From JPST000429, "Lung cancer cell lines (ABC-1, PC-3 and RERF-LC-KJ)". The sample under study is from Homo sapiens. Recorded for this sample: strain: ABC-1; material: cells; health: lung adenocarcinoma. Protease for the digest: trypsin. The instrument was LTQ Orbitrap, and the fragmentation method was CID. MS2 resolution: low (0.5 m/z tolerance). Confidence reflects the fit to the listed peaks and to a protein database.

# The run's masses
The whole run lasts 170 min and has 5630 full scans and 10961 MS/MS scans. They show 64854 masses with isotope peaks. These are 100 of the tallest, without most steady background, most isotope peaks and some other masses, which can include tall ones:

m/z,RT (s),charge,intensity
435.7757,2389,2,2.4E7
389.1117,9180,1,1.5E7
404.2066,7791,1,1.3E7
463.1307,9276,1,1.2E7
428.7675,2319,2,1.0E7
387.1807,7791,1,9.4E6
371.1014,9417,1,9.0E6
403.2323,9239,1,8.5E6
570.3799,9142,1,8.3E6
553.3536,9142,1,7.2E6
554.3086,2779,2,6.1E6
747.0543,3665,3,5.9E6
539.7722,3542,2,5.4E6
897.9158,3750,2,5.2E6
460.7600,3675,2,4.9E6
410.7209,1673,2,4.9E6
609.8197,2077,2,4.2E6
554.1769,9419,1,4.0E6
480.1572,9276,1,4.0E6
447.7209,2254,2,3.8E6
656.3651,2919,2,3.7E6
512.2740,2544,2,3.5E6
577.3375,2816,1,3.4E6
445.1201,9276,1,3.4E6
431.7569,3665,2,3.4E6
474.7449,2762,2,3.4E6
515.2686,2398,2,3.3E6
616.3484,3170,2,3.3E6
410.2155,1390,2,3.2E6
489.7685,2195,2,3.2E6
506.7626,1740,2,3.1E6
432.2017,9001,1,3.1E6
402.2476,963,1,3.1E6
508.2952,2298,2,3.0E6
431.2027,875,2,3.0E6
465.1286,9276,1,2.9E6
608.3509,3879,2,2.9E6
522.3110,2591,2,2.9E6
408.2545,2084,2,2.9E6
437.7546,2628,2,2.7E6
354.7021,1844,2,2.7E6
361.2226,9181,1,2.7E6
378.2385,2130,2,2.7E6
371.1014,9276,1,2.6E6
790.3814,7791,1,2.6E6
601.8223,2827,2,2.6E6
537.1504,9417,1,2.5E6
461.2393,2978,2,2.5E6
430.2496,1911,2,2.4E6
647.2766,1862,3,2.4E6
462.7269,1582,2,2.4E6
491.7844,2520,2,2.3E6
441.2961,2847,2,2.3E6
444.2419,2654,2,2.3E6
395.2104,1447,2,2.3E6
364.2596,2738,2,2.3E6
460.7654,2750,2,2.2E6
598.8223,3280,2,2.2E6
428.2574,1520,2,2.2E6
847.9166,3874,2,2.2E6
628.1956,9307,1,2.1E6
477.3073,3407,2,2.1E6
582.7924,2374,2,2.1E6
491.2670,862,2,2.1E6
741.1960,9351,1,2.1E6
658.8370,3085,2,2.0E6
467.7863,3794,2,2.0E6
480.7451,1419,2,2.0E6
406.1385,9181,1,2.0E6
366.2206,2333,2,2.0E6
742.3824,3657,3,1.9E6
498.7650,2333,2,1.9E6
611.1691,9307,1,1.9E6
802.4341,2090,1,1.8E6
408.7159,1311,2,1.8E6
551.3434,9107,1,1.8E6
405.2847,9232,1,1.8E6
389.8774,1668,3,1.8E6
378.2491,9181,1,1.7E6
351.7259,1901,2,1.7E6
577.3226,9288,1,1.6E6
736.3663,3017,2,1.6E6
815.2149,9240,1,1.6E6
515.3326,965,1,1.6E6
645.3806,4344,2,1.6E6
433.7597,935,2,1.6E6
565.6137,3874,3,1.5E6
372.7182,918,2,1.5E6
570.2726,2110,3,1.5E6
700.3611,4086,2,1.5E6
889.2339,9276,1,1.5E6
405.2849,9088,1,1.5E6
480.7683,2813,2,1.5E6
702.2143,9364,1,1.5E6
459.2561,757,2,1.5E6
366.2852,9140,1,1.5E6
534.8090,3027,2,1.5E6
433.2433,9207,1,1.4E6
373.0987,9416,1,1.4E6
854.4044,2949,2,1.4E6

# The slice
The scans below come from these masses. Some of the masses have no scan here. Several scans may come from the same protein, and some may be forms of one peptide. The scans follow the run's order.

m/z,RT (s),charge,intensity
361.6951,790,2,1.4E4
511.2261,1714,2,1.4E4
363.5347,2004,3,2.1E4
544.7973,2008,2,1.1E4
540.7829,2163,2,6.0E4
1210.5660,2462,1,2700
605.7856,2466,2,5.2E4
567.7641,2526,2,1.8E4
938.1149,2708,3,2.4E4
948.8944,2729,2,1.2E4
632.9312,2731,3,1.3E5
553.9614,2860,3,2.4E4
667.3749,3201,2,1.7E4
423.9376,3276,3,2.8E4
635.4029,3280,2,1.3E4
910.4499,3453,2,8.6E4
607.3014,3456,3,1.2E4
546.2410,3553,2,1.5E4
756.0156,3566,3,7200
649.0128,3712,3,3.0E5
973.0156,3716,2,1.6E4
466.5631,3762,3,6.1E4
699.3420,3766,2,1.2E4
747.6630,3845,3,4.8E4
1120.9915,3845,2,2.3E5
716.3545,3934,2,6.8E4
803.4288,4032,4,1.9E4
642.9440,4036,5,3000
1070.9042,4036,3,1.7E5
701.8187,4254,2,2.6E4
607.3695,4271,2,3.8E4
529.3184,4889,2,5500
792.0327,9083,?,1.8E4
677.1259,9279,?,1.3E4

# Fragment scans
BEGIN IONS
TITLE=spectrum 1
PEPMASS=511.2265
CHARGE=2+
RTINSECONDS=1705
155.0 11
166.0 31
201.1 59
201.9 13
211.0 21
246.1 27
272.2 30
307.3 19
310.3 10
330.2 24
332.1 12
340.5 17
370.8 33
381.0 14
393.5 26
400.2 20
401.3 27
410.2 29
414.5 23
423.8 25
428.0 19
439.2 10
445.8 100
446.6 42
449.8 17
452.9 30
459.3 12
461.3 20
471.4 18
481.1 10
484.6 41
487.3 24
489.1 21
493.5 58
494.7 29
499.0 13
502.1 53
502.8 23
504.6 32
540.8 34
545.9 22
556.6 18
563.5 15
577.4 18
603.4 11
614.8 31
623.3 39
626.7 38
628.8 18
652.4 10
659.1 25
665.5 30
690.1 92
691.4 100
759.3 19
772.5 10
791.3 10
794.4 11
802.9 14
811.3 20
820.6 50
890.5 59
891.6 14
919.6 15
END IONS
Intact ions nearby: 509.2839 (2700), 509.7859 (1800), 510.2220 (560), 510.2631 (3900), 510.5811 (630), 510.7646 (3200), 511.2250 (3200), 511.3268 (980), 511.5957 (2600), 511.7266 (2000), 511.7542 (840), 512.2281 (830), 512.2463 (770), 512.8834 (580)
Peak assignments: no ion series assigned
Match: no reliable match

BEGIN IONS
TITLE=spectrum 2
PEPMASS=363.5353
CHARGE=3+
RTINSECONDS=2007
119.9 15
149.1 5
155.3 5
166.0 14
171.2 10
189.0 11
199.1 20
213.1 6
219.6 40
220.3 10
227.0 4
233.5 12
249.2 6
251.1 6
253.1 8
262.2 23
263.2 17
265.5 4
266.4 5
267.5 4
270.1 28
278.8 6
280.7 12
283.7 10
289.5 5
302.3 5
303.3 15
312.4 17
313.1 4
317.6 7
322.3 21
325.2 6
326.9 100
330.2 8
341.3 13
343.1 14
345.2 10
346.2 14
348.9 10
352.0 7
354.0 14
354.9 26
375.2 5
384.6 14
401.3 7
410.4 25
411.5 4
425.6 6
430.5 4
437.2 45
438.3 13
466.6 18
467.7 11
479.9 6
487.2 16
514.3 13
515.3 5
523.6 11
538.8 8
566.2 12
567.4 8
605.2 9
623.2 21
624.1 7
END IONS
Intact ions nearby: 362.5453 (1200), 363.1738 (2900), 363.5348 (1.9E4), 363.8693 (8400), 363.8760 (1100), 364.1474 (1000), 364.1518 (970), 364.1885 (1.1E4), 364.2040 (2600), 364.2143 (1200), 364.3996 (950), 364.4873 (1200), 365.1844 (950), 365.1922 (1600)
Peak assignments: {"y2": 322.3, "y3": 437.2, "y4": 566.2, "y4++": 283.7, "y5": 623.2, "y5++": 312.4, "y7++": 410.4, "b2": 270.1, "b5++": 262.2, "b6++": 326.9, "imm F": 119.9, "y3 13C": 438.3, "y5 13C": 624.1}
Match: LRPVGEDFR
Confidence: strong, 95%
From: CXXC motif containing zinc binding protein (CZIB, Q9NWV4)

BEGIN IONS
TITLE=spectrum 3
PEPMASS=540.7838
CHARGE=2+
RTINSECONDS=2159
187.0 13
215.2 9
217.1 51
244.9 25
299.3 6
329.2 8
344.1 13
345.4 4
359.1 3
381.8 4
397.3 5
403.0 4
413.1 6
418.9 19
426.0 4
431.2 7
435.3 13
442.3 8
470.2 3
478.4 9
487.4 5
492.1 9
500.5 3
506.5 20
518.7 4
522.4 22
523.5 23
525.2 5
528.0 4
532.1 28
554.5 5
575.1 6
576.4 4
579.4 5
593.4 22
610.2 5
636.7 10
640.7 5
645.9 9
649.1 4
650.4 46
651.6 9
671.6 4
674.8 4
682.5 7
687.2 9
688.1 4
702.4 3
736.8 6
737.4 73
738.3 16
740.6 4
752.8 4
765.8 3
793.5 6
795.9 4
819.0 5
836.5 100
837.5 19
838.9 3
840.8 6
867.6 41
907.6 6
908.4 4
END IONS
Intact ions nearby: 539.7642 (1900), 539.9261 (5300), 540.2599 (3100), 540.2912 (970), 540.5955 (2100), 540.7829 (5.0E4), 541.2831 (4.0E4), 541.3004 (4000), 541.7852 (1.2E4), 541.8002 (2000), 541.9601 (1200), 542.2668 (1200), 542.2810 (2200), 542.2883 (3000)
Peak assignments: {"y3": 435.3, "y4": 506.5, "y5": 593.4, "y6": 650.4, "y7": 737.4, "y8": 836.5, "y8++": 418.9, "y5-NH3": 576.4, "a2": 217.1, "precursor-H2O++": 532.1, "y6 13C": 651.6, "y7 13C": 738.3, "y8 13C": 837.5}
Match: MIVSGSAIM(ox)R
Confidence: very strong, 99%
From: Ribulose-phosphate 3-epimerase (RPE, Q96AT9)

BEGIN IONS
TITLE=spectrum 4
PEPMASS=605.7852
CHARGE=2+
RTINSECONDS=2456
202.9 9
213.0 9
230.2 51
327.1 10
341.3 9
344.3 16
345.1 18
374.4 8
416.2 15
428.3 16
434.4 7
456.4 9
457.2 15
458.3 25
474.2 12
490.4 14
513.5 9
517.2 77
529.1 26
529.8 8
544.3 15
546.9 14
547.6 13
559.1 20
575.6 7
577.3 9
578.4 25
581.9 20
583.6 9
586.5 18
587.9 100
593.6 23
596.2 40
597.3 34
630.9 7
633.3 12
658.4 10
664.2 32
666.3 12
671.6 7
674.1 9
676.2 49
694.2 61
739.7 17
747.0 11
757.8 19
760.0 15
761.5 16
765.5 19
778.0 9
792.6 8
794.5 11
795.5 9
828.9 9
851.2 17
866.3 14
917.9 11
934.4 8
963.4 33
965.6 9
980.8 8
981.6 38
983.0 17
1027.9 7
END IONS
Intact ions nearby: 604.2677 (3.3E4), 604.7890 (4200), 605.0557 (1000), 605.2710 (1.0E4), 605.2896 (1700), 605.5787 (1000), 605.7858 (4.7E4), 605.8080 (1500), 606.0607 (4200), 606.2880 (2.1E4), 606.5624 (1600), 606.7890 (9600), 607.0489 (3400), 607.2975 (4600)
Peak assignments: {"y2": 230.2, "y4": 416.2, "y5": 517.2, "y6": 664.2, "y8": 866.3, "y9": 965.6, "b4": 345.1, "b7": 694.2, "b10": 981.6, "b4-H2O": 327.1, "b5-H2O": 428.3, "b10-H2O": 963.4}
Match: ASSVTTFTGEPN
Confidence: very strong, 99%
From: Cysteine-rich protein 2 (CRIP2, P52943)

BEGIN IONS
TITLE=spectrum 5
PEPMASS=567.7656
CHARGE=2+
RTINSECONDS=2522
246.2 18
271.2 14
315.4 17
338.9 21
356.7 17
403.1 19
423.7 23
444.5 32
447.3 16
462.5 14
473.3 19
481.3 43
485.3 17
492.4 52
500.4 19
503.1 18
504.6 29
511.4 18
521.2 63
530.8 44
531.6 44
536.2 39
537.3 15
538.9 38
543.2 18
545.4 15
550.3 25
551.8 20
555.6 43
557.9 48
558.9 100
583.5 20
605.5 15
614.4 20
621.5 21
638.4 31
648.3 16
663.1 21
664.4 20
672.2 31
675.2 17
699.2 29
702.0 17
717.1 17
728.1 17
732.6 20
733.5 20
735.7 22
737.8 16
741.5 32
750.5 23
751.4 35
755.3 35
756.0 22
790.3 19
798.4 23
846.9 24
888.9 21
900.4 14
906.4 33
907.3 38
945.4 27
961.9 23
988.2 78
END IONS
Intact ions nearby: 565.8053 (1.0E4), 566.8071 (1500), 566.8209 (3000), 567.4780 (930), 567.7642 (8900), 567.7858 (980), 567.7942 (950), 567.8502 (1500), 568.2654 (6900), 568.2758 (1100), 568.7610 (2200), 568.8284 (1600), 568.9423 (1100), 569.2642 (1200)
Peak assignments: {"y4": 492.4, "y5": 621.5, "y6-NH3": 732.6, "b2-H2O": 271.2, "precursor-H2O++": 558.9}
Match: (ac)-MDPQEM(ox)VVK
Confidence: very strong, 98%
From: Cysteine-rich tail protein 1 (CYSRT1, A8MQ03)

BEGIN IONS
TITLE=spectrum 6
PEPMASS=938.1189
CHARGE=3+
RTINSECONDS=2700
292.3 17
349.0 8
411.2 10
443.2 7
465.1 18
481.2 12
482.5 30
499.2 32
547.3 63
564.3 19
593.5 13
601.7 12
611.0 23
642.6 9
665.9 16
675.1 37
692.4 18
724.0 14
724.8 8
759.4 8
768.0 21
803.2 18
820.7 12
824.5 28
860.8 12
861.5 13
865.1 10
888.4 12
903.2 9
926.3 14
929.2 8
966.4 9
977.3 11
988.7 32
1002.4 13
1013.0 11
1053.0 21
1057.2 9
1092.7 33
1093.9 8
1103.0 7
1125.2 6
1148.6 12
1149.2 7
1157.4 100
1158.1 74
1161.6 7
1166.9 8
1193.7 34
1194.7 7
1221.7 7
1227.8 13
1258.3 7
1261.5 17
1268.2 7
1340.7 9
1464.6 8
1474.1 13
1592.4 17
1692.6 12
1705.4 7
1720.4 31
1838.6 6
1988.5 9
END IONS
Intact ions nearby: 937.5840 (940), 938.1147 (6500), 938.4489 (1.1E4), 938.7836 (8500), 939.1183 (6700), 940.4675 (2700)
Peak assignments: {"y5": 564.3, "y7": 824.5, "y10": 1092.7, "y11++": 611.0, "y12++": 675.1, "y13++": 768.0, "y14++": 803.2, "y17++": 988.7, "y18++": 1053.0, "y20++": 1157.4, "b6": 499.2, "b14": 1464.6, "b16++": 860.8, "b21++": 1125.2, "y20-H2O++": 1148.6, "b5-NH3": 411.2, "b6-H2O": 481.2, "b8-NH3": 692.4, "b14-H2O++": 724.0, "b18-H2O++": 929.2}
Match: GNQGAAPIQNQQAWQQPGNPYSSSQR
Confidence: strong, 90%
From: Cysteine-rich tail protein 1 (CYSRT1, A8MQ03)

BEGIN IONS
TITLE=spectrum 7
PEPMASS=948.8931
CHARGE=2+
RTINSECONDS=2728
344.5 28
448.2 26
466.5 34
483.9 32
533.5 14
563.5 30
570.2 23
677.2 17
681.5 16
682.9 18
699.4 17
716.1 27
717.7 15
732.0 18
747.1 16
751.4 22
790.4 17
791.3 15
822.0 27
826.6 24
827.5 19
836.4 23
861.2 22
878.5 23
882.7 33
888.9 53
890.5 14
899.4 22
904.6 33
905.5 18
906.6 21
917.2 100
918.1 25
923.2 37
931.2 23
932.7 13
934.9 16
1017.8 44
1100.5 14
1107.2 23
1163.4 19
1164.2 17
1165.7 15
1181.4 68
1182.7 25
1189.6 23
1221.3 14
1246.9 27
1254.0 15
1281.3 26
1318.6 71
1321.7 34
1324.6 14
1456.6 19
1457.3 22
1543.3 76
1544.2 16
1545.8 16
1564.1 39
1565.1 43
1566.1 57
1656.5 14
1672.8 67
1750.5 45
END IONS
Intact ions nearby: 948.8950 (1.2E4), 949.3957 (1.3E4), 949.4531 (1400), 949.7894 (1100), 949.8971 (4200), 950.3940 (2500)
Peak assignments: {"y3": 448.2, "y5": 677.2, "y6": 790.4, "y9": 1181.4, "y11": 1456.6, "y12": 1543.3, "y13": 1672.8, "b6": 716.1, "b9": 1107.2, "b14": 1750.5, "y9-H2O": 1163.4, "b5-H2O": 570.2, "y12 13C": 1544.2}
Match: SHESFQEM(ox)DLNDDWK
Confidence: very strong, 99%
From: Peptidyl-prolyl cis-trans isomerase FKBP14 (FKBP14, Q9NWM8)

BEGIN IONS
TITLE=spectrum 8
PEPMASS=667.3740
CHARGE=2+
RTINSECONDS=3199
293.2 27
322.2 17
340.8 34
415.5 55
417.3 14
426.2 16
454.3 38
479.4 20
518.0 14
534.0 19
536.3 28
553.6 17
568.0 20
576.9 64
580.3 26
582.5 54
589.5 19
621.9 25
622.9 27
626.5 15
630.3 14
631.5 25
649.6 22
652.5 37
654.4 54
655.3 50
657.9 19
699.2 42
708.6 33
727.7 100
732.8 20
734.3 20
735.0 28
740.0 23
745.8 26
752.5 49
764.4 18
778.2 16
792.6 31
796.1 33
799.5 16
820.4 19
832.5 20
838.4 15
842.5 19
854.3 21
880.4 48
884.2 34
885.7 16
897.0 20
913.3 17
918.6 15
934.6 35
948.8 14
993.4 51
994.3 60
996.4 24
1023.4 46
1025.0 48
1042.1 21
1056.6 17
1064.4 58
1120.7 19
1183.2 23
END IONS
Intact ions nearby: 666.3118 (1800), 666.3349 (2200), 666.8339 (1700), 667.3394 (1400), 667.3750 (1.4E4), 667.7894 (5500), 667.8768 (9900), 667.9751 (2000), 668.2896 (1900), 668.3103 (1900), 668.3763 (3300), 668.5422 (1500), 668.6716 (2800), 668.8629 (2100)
Peak assignments: {"y7": 752.5, "y8": 880.4, "y9": 993.4, "y10": 1064.4, "y11++": 589.5, "b5": 454.3, "b6": 582.5, "b11": 1023.4, "b12++": 576.9, "y7-H2O": 734.3, "b9-NH3": 820.4, "a5": 426.2}
Match: VGLAIKPGTSVEY
Confidence: very strong, 99%
From: Ribulose-phosphate 3-epimerase (RPE, Q96AT9) (or a close relative)

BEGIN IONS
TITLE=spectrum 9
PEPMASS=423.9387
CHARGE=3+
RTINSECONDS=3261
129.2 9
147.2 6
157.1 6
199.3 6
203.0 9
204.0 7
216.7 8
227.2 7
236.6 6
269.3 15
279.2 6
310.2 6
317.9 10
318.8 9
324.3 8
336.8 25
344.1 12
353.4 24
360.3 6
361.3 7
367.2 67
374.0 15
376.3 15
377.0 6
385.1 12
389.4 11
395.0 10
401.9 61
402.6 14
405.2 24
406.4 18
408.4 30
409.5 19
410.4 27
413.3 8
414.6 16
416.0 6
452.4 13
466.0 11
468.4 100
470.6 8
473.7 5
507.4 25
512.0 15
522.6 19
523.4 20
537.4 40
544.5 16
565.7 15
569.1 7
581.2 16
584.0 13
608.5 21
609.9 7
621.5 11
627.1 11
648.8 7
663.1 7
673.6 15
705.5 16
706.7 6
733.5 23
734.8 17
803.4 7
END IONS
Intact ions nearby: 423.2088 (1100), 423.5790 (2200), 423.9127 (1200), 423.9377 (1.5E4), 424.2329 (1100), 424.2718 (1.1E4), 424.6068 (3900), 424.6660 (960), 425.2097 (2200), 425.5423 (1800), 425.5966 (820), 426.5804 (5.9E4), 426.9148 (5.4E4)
Peak assignments: {"y1": 147.2, "y3": 367.2, "y5": 537.4, "y5++": 269.3, "y6": 608.5, "y7": 705.5, "y7++": 353.4, "y8++": 401.9, "b4": 468.4, "b7": 733.5, "b9++": 452.4, "y1-H2O": 129.2}
Match: KLIIPPALGYGK
Confidence: very strong, 99%
From: Peptidyl-prolyl cis-trans isomerase FKBP14 (FKBP14, Q9NWM8)

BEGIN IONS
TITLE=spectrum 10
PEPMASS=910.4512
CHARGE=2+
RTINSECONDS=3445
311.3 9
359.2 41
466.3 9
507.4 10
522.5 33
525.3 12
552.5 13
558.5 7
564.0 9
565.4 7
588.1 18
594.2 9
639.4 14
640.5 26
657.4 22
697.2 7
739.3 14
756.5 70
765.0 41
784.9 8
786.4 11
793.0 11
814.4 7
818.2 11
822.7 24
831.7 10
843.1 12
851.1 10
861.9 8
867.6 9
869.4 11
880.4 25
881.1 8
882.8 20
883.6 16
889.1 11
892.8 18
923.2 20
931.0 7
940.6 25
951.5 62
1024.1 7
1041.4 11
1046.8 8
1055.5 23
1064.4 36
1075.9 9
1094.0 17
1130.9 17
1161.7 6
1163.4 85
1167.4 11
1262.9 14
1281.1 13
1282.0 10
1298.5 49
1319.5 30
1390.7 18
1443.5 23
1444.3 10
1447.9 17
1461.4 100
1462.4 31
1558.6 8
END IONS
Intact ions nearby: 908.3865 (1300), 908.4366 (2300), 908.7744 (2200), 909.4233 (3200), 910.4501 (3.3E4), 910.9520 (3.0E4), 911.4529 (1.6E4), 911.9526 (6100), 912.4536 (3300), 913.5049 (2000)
Peak assignments: {"y3": 359.2, "y4": 522.5, "y6": 765.0, "y7": 880.4, "y8": 951.5, "y9": 1064.4, "y10": 1163.4, "y12": 1319.5, "y13": 1390.7, "b6": 558.5, "b7": 657.4, "b8": 756.5, "b9": 869.4, "b10": 940.6, "b11": 1055.5, "b13": 1298.5, "b14": 1461.4, "b15": 1558.6, "b7-H2O": 639.4, "b7-NH3": 640.5, "b8-NH3": 739.3, "b14-H2O": 1443.5, "b14 13C": 1462.4}
Match: NDSLAGVVIADNEYPSR
Confidence: very strong, 99%
From: Synaptobrevin homolog YKT6 (YKT6, O15498)

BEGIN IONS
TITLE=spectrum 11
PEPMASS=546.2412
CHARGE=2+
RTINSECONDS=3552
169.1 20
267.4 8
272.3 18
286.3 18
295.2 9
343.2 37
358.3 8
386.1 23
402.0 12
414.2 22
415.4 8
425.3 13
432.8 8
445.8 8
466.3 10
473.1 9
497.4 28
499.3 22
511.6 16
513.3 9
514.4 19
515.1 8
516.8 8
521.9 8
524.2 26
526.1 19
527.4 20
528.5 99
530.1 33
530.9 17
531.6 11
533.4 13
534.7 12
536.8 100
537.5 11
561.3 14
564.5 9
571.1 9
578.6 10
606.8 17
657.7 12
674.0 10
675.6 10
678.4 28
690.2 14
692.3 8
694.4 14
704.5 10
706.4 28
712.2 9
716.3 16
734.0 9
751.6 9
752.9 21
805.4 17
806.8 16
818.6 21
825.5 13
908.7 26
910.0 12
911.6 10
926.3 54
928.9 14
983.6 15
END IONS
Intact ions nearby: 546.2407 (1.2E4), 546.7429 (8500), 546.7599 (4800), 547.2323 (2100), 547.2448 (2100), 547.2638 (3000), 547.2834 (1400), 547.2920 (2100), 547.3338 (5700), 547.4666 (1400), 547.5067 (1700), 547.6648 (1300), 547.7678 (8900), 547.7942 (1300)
Peak assignments: {"y3": 414.2, "y4": 561.3, "y5": 690.2, "b4": 402.0, "b6": 678.4, "b8": 926.3, "b5-H2O": 513.3, "precursor-H2O++": 536.8}
Match: SSVQEFM(ox)TF
Confidence: very strong, 99%
From: Synaptobrevin homolog YKT6 (YKT6, O15498)

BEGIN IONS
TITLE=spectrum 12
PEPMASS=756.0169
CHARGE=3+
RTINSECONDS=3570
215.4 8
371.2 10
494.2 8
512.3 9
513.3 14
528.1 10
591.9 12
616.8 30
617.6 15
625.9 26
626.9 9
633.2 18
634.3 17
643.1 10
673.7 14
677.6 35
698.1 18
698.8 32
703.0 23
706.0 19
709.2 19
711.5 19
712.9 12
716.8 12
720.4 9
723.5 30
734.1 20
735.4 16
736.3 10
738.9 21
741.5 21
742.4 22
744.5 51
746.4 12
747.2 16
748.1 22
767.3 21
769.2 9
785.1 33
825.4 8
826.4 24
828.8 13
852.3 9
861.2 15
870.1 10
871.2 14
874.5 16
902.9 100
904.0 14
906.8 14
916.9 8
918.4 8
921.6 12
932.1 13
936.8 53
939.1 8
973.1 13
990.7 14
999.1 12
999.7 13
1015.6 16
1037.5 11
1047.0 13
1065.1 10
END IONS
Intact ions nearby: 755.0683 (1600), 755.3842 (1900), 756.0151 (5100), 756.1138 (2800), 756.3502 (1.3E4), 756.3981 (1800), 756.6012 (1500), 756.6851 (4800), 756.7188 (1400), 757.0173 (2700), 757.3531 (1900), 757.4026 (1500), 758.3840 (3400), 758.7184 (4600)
Peak assignments: {"y12++": 677.6, "y13++": 706.0, "y15++": 785.1, "y17++": 870.1, "y19++": 999.1, "b5": 528.1, "b7": 698.1, "b8": 769.2, "b13++": 625.9, "b15++": 711.5, "b17++": 825.4, "b21-H2O++": 1037.5, "y5 or b13-H2O++": 616.8}
Match: (ac)-AGVEEVAASGSHLNGDLDPDDR
Confidence: strong, 90%
From: Methionine aminopeptidase 2 (METAP2, P50579)

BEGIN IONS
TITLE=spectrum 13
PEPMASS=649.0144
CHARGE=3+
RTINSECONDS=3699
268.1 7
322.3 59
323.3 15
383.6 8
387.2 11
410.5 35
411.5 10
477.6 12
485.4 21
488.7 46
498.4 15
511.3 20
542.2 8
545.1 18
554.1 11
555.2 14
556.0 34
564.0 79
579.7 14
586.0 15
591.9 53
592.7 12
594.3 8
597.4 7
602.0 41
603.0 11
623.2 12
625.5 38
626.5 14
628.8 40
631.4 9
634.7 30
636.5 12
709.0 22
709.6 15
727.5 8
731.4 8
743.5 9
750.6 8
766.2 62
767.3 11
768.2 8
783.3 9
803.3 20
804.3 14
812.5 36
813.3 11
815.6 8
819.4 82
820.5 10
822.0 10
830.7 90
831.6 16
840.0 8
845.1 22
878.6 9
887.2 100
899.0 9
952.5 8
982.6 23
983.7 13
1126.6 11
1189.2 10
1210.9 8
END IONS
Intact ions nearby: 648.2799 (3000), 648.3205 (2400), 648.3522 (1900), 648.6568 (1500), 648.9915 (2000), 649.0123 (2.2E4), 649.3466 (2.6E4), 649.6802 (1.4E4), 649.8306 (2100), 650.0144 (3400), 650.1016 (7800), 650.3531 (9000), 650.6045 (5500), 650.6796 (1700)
Against scan 2, this peptide measures about 856.44 Da heavier. Shared peaks include scan 2's y2, y5 and y7++. Moved by the same mass: that scan's b2 to 1126.6 (b10 here).
Peak assignments: {"y2": 322.3, "y5": 623.2, "y7": 819.4, "y7++": 410.5, "y8++": 488.7, "y9++": 545.1, "y10++": 602.0, "y12++": 709.0, "y13++": 766.2, "y14++": 830.7, "y14+++": 554.1, "y15++": 887.2, "y15+++": 591.9, "y16+++": 625.5, "b7": 743.5, "b10": 1126.6, "b10++": 564.0, "b15++": 812.5, "b3-H2O": 268.1, "b9-H2O": 952.5, "a4": 387.2, "b5-H2O or y13+++": 511.3, "y7 13C": 820.5}
Match: ATLENITNLRPVGEDFR
Confidence: very strong, 99%
From: CXXC motif containing zinc binding protein (CZIB, Q9NWV4)

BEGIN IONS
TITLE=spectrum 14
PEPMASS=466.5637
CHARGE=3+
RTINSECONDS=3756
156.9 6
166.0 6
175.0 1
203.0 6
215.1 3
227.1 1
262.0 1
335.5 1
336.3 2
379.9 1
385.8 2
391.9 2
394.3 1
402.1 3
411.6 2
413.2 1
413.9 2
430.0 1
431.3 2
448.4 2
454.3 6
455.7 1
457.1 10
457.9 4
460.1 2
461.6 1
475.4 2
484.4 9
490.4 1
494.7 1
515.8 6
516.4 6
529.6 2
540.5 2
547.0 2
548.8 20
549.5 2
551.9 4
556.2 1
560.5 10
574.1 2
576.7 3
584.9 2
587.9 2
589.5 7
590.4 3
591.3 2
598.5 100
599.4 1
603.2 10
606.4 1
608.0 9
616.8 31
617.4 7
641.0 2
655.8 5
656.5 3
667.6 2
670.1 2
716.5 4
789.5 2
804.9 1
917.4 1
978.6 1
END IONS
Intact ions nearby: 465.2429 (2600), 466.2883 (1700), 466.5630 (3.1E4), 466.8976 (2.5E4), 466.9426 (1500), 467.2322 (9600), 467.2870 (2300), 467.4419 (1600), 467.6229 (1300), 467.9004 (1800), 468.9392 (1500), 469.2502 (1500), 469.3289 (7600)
Peak assignments: {"y1": 166.0, "y8++": 484.4, "y9++": 548.8, "y10++": 598.5, "y11++": 655.8, "b2": 203.0, "b7++": 385.8, "b10++": 560.5, "b11++": 616.8, "y10-H2O++": 589.5, "b11-H2O++": 608.0}
Match: SDVEDHSVHLLF
Confidence: very strong, 99%
From: Thymidylate kinase (DTYMK, P23919)

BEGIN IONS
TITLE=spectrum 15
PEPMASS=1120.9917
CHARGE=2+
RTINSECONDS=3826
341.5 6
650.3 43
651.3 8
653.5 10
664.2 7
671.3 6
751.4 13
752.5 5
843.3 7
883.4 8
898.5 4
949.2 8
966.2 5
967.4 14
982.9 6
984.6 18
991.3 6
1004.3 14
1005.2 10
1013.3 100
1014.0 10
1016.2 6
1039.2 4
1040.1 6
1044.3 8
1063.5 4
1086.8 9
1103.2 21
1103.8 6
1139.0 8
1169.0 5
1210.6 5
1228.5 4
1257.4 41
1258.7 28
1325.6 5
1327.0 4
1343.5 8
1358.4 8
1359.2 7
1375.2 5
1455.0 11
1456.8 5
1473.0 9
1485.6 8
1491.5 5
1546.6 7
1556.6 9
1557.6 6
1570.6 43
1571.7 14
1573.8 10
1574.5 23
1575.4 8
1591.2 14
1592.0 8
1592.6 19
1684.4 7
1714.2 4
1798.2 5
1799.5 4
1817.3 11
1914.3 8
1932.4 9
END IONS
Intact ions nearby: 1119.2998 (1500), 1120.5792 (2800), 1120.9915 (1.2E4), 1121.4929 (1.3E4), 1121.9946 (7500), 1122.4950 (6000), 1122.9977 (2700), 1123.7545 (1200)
Peak assignments: {"y5": 650.3, "y6": 751.4, "y7": 898.5, "y8": 1013.3, "y10": 1257.4, "y11": 1358.4, "y13": 1570.6, "y14": 1684.4, "b6": 671.3, "b8": 883.4, "b11": 1228.5, "b12": 1343.5, "b14": 1591.2, "b16": 1817.3, "b9-H2O": 966.2, "b9-NH3": 967.4, "b14-NH3": 1574.5, "b16-H2O": 1799.5, "y5 13C": 651.3, "y6 13C": 752.5, "y11 13C": 1359.2, "y13 13C": 1571.7, "b14-NH3 13C": 1575.4}
Match: DTPENNPDTPFDFTPENYK
Confidence: very strong, 99%
From: NADH dehydrogenase [ubiquinone] flavoprotein 2, mitochondrial (NDUFV2, P19404)

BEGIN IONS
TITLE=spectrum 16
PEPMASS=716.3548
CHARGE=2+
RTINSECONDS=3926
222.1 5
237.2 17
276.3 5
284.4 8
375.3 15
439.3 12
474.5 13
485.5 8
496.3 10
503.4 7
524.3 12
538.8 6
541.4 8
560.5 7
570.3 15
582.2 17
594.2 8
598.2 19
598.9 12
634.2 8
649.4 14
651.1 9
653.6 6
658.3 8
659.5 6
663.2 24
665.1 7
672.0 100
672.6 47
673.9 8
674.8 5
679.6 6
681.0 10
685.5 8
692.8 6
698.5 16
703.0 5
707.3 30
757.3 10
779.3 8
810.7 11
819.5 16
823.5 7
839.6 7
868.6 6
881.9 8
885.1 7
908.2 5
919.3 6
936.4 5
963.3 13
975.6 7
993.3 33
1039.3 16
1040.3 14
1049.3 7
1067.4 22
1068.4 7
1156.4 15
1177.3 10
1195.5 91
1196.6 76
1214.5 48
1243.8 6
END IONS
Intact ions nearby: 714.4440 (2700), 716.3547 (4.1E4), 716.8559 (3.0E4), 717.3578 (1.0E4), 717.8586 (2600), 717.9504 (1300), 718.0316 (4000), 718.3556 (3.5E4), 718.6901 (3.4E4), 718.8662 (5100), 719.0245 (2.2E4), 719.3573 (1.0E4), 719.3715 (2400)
Peak assignments: {"y2": 237.2, "y9": 936.4, "y10": 993.3, "y11": 1156.4, "b3": 439.3, "b4": 496.3, "b7": 779.3, "b9": 1039.3, "b11": 1195.5, "b11++": 598.2, "b12++": 672.0, "y10-H2O": 975.6, "b11-H2O": 1177.3, "precursor-H2O++": 707.3, "b11 13C": 1196.6}
Match: KFYGPEGPYGVFA
Confidence: very strong, 99%
From: Membrane-associated progesterone receptor component 1 (PGRMC1, O00264)

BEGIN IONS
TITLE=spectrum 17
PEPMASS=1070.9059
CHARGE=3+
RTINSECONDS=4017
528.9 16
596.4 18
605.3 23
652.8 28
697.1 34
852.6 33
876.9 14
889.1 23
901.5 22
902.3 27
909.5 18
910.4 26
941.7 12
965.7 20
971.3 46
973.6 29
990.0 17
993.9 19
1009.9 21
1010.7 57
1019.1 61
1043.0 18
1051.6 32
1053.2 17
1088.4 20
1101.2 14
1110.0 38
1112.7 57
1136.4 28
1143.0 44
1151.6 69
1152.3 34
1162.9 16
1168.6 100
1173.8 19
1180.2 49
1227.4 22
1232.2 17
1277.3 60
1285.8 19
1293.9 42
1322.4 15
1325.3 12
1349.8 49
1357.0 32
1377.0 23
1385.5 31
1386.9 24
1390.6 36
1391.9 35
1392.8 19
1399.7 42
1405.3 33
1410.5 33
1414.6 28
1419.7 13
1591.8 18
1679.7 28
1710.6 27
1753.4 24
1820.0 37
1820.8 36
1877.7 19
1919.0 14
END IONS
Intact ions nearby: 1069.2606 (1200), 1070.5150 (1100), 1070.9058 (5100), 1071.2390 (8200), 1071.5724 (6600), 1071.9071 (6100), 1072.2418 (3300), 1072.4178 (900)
Peak assignments: {"y8": 852.6, "y9": 909.5, "y10": 1010.7, "y11": 1110.0, "y14": 1391.9, "y16": 1591.8, "y19++": 965.7, "y27++": 1385.5, "y28++": 1414.6, "y30+++": 1019.1, "b18": 1820.0, "b18++": 910.4, "b21++": 1051.6, "b22++": 1101.2, "b23++": 1151.6, "b24++": 1180.2, "b27++": 1349.8, "b28++": 1399.7, "y27-H2O++": 1377.0, "y18++ or b18-H2O++": 901.5, "b18 13C": 1820.8}
Match: GVNIGGAGSYIYEKPLAEGPQVTGPIEVPAAR
Confidence: strong, 90%
From: Cysteine-rich protein 2 (CRIP2, P52943)

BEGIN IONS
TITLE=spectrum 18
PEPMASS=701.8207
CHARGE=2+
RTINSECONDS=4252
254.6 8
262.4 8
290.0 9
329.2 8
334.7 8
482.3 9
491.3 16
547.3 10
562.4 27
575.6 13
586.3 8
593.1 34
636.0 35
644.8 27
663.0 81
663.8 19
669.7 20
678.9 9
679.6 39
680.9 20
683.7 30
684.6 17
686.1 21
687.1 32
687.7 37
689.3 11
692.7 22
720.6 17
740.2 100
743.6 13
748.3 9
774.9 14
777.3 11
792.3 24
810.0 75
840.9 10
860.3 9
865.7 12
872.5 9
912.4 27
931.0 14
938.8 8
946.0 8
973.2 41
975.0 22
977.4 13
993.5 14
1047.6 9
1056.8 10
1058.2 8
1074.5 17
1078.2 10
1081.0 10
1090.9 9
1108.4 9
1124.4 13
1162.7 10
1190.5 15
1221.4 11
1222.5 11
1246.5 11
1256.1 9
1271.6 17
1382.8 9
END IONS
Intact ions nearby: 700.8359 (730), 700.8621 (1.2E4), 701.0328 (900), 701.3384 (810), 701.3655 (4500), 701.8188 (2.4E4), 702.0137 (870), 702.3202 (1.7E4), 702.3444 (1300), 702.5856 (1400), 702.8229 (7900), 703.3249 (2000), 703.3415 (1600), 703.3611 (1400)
Peak assignments: {"y2": 329.2, "y4": 593.1, "y5": 740.2, "y7": 912.4, "b4": 491.3, "b5": 562.4, "b8": 973.2, "b9": 1074.5, "b10": 1221.4, "y8-H2O": 993.5, "b7-H2O": 792.3, "precursor-H2O++": 692.7}
Match: VYEVATFYTM(ox)Y
Confidence: very strong, 99%
From: NADH dehydrogenase [ubiquinone] flavoprotein 2, mitochondrial (NDUFV2, P19404)

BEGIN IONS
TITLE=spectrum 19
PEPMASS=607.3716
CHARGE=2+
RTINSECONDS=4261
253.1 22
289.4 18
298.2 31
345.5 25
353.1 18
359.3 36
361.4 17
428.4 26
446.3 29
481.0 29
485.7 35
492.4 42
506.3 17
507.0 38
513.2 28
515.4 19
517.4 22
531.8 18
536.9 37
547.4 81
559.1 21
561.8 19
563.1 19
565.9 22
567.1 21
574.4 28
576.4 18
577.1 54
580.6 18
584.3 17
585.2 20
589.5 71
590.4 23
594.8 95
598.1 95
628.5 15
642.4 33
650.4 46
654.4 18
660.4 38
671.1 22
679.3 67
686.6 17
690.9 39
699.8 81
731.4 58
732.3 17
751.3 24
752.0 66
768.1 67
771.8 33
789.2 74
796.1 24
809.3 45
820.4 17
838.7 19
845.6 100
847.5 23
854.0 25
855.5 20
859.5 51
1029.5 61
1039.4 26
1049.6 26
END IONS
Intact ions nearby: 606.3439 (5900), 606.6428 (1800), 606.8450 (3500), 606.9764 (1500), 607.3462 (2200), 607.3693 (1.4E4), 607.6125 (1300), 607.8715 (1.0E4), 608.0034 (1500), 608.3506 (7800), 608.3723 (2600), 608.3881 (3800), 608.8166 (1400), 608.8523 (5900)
Peak assignments: {"y3": 359.3, "y4": 446.3, "y5": 547.4, "y6": 660.4, "y7": 731.4, "y8": 845.6, "y10": 1029.5, "y10++": 515.4, "b3": 298.2, "b9": 855.5, "precursor-H2O++": 598.1, "y7 13C": 732.3}
Match: ALLANALTSALR
Confidence: very strong, 99%
From: Transmembrane protein 33 (TMEM33, P57088)

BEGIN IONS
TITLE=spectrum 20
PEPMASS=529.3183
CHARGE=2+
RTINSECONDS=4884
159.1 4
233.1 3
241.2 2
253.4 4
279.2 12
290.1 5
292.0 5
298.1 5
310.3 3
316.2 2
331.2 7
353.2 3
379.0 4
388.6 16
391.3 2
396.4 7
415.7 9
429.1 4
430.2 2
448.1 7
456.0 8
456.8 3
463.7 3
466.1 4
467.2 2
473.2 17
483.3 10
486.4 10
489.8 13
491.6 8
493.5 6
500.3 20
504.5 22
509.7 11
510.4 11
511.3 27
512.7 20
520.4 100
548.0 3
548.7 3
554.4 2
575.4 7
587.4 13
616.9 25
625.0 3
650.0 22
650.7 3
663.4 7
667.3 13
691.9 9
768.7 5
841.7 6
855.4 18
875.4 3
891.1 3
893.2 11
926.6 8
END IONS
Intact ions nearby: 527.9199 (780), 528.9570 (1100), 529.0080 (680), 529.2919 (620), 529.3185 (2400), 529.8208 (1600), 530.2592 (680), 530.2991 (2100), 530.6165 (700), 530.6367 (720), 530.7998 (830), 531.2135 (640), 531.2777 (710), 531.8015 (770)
Compared with scan 19, this peptide measures about 156.11 Da lighter. The peaks in common include scan 19's b3 and b9. Shifted by that mass: scan 19's y4 to 290.1 (y3 here), y5 to 391.3 (y4 here), y6 to 504.5 (y5 here), y7 to 575.4 (y6 here).
Peak assignments: {"y3": 290.1, "y4": 391.3, "y5": 504.5, "y6": 575.4, "b3": 298.1, "b5": 483.3, "b6": 554.4, "b7": 667.3, "b9": 855.4, "b10": 926.6, "b5-NH3": 466.1, "precursor-H2O++": 520.4}
Match: ALLANALTSAL
Confidence: very strong, 99%
From: Transmembrane protein 33 (TMEM33, P57088)

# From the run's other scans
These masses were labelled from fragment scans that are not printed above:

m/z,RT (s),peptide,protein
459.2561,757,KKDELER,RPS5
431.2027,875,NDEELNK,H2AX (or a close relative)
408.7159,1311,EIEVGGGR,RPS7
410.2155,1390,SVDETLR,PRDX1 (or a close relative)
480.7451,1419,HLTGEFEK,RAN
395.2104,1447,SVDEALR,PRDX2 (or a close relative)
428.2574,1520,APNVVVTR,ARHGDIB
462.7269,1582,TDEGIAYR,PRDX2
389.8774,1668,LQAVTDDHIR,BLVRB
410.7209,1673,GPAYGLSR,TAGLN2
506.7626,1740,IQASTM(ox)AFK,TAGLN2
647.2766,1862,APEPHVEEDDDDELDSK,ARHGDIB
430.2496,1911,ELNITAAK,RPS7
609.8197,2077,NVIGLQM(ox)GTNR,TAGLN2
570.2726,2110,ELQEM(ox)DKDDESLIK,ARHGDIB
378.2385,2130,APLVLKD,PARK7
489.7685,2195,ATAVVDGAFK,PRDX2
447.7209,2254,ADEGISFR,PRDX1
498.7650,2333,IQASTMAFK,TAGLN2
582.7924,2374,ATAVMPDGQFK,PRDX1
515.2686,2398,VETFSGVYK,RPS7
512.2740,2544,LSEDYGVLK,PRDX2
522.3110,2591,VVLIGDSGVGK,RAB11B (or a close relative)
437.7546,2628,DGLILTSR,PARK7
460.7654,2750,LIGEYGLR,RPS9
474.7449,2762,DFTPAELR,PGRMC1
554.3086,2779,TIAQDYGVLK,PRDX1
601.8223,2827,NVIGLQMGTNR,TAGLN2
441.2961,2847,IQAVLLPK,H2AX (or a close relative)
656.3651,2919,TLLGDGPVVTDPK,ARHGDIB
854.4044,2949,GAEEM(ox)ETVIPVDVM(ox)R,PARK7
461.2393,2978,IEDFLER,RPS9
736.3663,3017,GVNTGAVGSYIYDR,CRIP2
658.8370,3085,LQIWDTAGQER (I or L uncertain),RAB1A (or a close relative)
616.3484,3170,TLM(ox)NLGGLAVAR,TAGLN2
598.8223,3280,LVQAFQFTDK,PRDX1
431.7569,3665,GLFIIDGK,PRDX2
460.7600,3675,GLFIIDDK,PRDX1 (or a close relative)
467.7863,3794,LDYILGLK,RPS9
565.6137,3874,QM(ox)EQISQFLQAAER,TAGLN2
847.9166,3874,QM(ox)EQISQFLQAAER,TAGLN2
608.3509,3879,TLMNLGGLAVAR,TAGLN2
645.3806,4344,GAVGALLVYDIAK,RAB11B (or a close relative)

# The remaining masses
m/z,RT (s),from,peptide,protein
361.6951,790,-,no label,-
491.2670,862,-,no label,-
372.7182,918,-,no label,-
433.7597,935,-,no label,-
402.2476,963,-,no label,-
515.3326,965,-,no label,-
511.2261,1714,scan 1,no label,-
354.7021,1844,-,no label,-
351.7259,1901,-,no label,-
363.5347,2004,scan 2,LRPVGEDFR,CZIB
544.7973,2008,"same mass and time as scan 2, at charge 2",LRPVGEDFR,CZIB
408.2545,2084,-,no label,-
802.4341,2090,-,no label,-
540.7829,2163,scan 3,MIVSGSAIM(ox)R,RPE
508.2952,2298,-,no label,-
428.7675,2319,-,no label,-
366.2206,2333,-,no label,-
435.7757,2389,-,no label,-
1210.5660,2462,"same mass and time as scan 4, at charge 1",ASSVTTFTGEPN,CRIP2
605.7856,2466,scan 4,ASSVTTFTGEPN,CRIP2
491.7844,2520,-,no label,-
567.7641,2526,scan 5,(ac)-MDPQEM(ox)VVK,CYSRT1
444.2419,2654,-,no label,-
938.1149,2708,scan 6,GNQGAAPIQNQQAWQQPGNPYSSSQR,CYSRT1
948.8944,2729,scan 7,SHESFQEM(ox)DLNDDWK,FKBP14
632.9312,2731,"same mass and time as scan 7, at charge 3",SHESFQEM(ox)DLNDDWK,FKBP14
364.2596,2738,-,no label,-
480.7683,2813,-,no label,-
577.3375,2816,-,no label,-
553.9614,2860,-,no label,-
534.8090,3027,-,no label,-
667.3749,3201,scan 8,VGLAIKPGTSVEY,RPE (or a close relative)
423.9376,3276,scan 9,KLIIPPALGYGK,FKBP14
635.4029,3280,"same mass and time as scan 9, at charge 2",KLIIPPALGYGK,FKBP14
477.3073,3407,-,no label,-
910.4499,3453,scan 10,NDSLAGVVIADNEYPSR,YKT6
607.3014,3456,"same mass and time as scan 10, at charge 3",NDSLAGVVIADNEYPSR,YKT6
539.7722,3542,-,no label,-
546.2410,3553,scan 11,SSVQEFM(ox)TF,YKT6
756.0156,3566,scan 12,(ac)-AGVEEVAASGSHLNGDLDPDDR,METAP2
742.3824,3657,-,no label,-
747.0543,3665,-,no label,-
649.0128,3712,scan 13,ATLENITNLRPVGEDFR,CZIB
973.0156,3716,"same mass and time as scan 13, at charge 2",ATLENITNLRPVGEDFR,CZIB
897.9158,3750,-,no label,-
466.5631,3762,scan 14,SDVEDHSVHLLF,DTYMK
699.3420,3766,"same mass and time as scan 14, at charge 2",SDVEDHSVHLLF,DTYMK
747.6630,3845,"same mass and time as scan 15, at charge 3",DTPENNPDTPFDFTPENYK,NDUFV2
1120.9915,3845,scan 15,DTPENNPDTPFDFTPENYK,NDUFV2
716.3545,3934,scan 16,KFYGPEGPYGVFA,PGRMC1
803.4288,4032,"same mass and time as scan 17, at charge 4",GVNIGGAGSYIYEKPLAEGPQVTGPIEVPAAR,CRIP2
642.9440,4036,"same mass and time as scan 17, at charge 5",GVNIGGAGSYIYEKPLAEGPQVTGPIEVPAAR,CRIP2
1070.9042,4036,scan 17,GVNIGGAGSYIYEKPLAEGPQVTGPIEVPAAR,CRIP2
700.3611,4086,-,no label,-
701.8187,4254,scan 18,VYEVATFYTM(ox)Y,NDUFV2
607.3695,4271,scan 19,ALLANALTSALR,TMEM33
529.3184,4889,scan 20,ALLANALTSAL,TMEM33
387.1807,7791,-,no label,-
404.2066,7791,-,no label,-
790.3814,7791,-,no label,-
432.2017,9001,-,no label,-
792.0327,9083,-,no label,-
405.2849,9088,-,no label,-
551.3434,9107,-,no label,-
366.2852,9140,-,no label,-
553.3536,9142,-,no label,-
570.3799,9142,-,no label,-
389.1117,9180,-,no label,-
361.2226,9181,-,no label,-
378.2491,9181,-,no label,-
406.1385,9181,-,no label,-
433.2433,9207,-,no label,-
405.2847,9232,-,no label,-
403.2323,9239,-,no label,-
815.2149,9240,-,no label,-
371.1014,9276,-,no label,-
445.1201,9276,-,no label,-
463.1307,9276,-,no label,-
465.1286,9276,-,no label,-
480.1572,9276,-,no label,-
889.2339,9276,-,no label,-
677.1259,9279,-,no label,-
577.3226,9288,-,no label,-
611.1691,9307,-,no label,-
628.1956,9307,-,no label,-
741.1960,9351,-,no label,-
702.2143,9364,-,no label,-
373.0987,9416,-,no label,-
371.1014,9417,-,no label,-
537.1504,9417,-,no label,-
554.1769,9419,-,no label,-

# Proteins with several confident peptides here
- Scans 2 and 13: 2 peptides of CXXC motif containing zinc binding protein (CZIB, Q9NWV4). These scans cover residues 10-26 of its 160 residues.
- Scans 3 and 8: 2 peptides of Ribulose-phosphate 3-epimerase (RPE, Q96AT9). These scans cover residues 115-127 and 193-202 of its 228 residues. 1 of the peptides could also come from a close relative.
- Scans 4 and 17: 2 peptides of Cysteine-rich protein 2 (CRIP2, P52943). These scans cover residues 66-97 and 113-124 of its 208 residues.
- Scans 5 and 6: 2 peptides of Cysteine-rich tail protein 1 (CYSRT1, A8MQ03). These scans cover residues 1-9 and 71-96 of its 144 residues.
- Scans 7 and 9: 2 peptides of Peptidyl-prolyl cis-trans isomerase FKBP14 (FKBP14, Q9NWM8). These scans cover residues 102-113 and 140-154 of its 211 residues.
- Scans 10 and 11: 2 peptides of Synaptobrevin homolog YKT6 (YKT6, O15498). These scans cover residues 34-42 and 72-88 of its 198 residues.
- Scans 15 and 18: 2 peptides of NADH dehydrogenase [ubiquinone] flavoprotein 2, mitochondrial (NDUFV2, P19404). These scans cover residues 43-61 and 112-122 of its 249 residues.
- Scans 19 and 20: 2 peptides of Transmembrane protein 33 (TMEM33, P57088). These scans cover residues 58-69 of its 247 residues.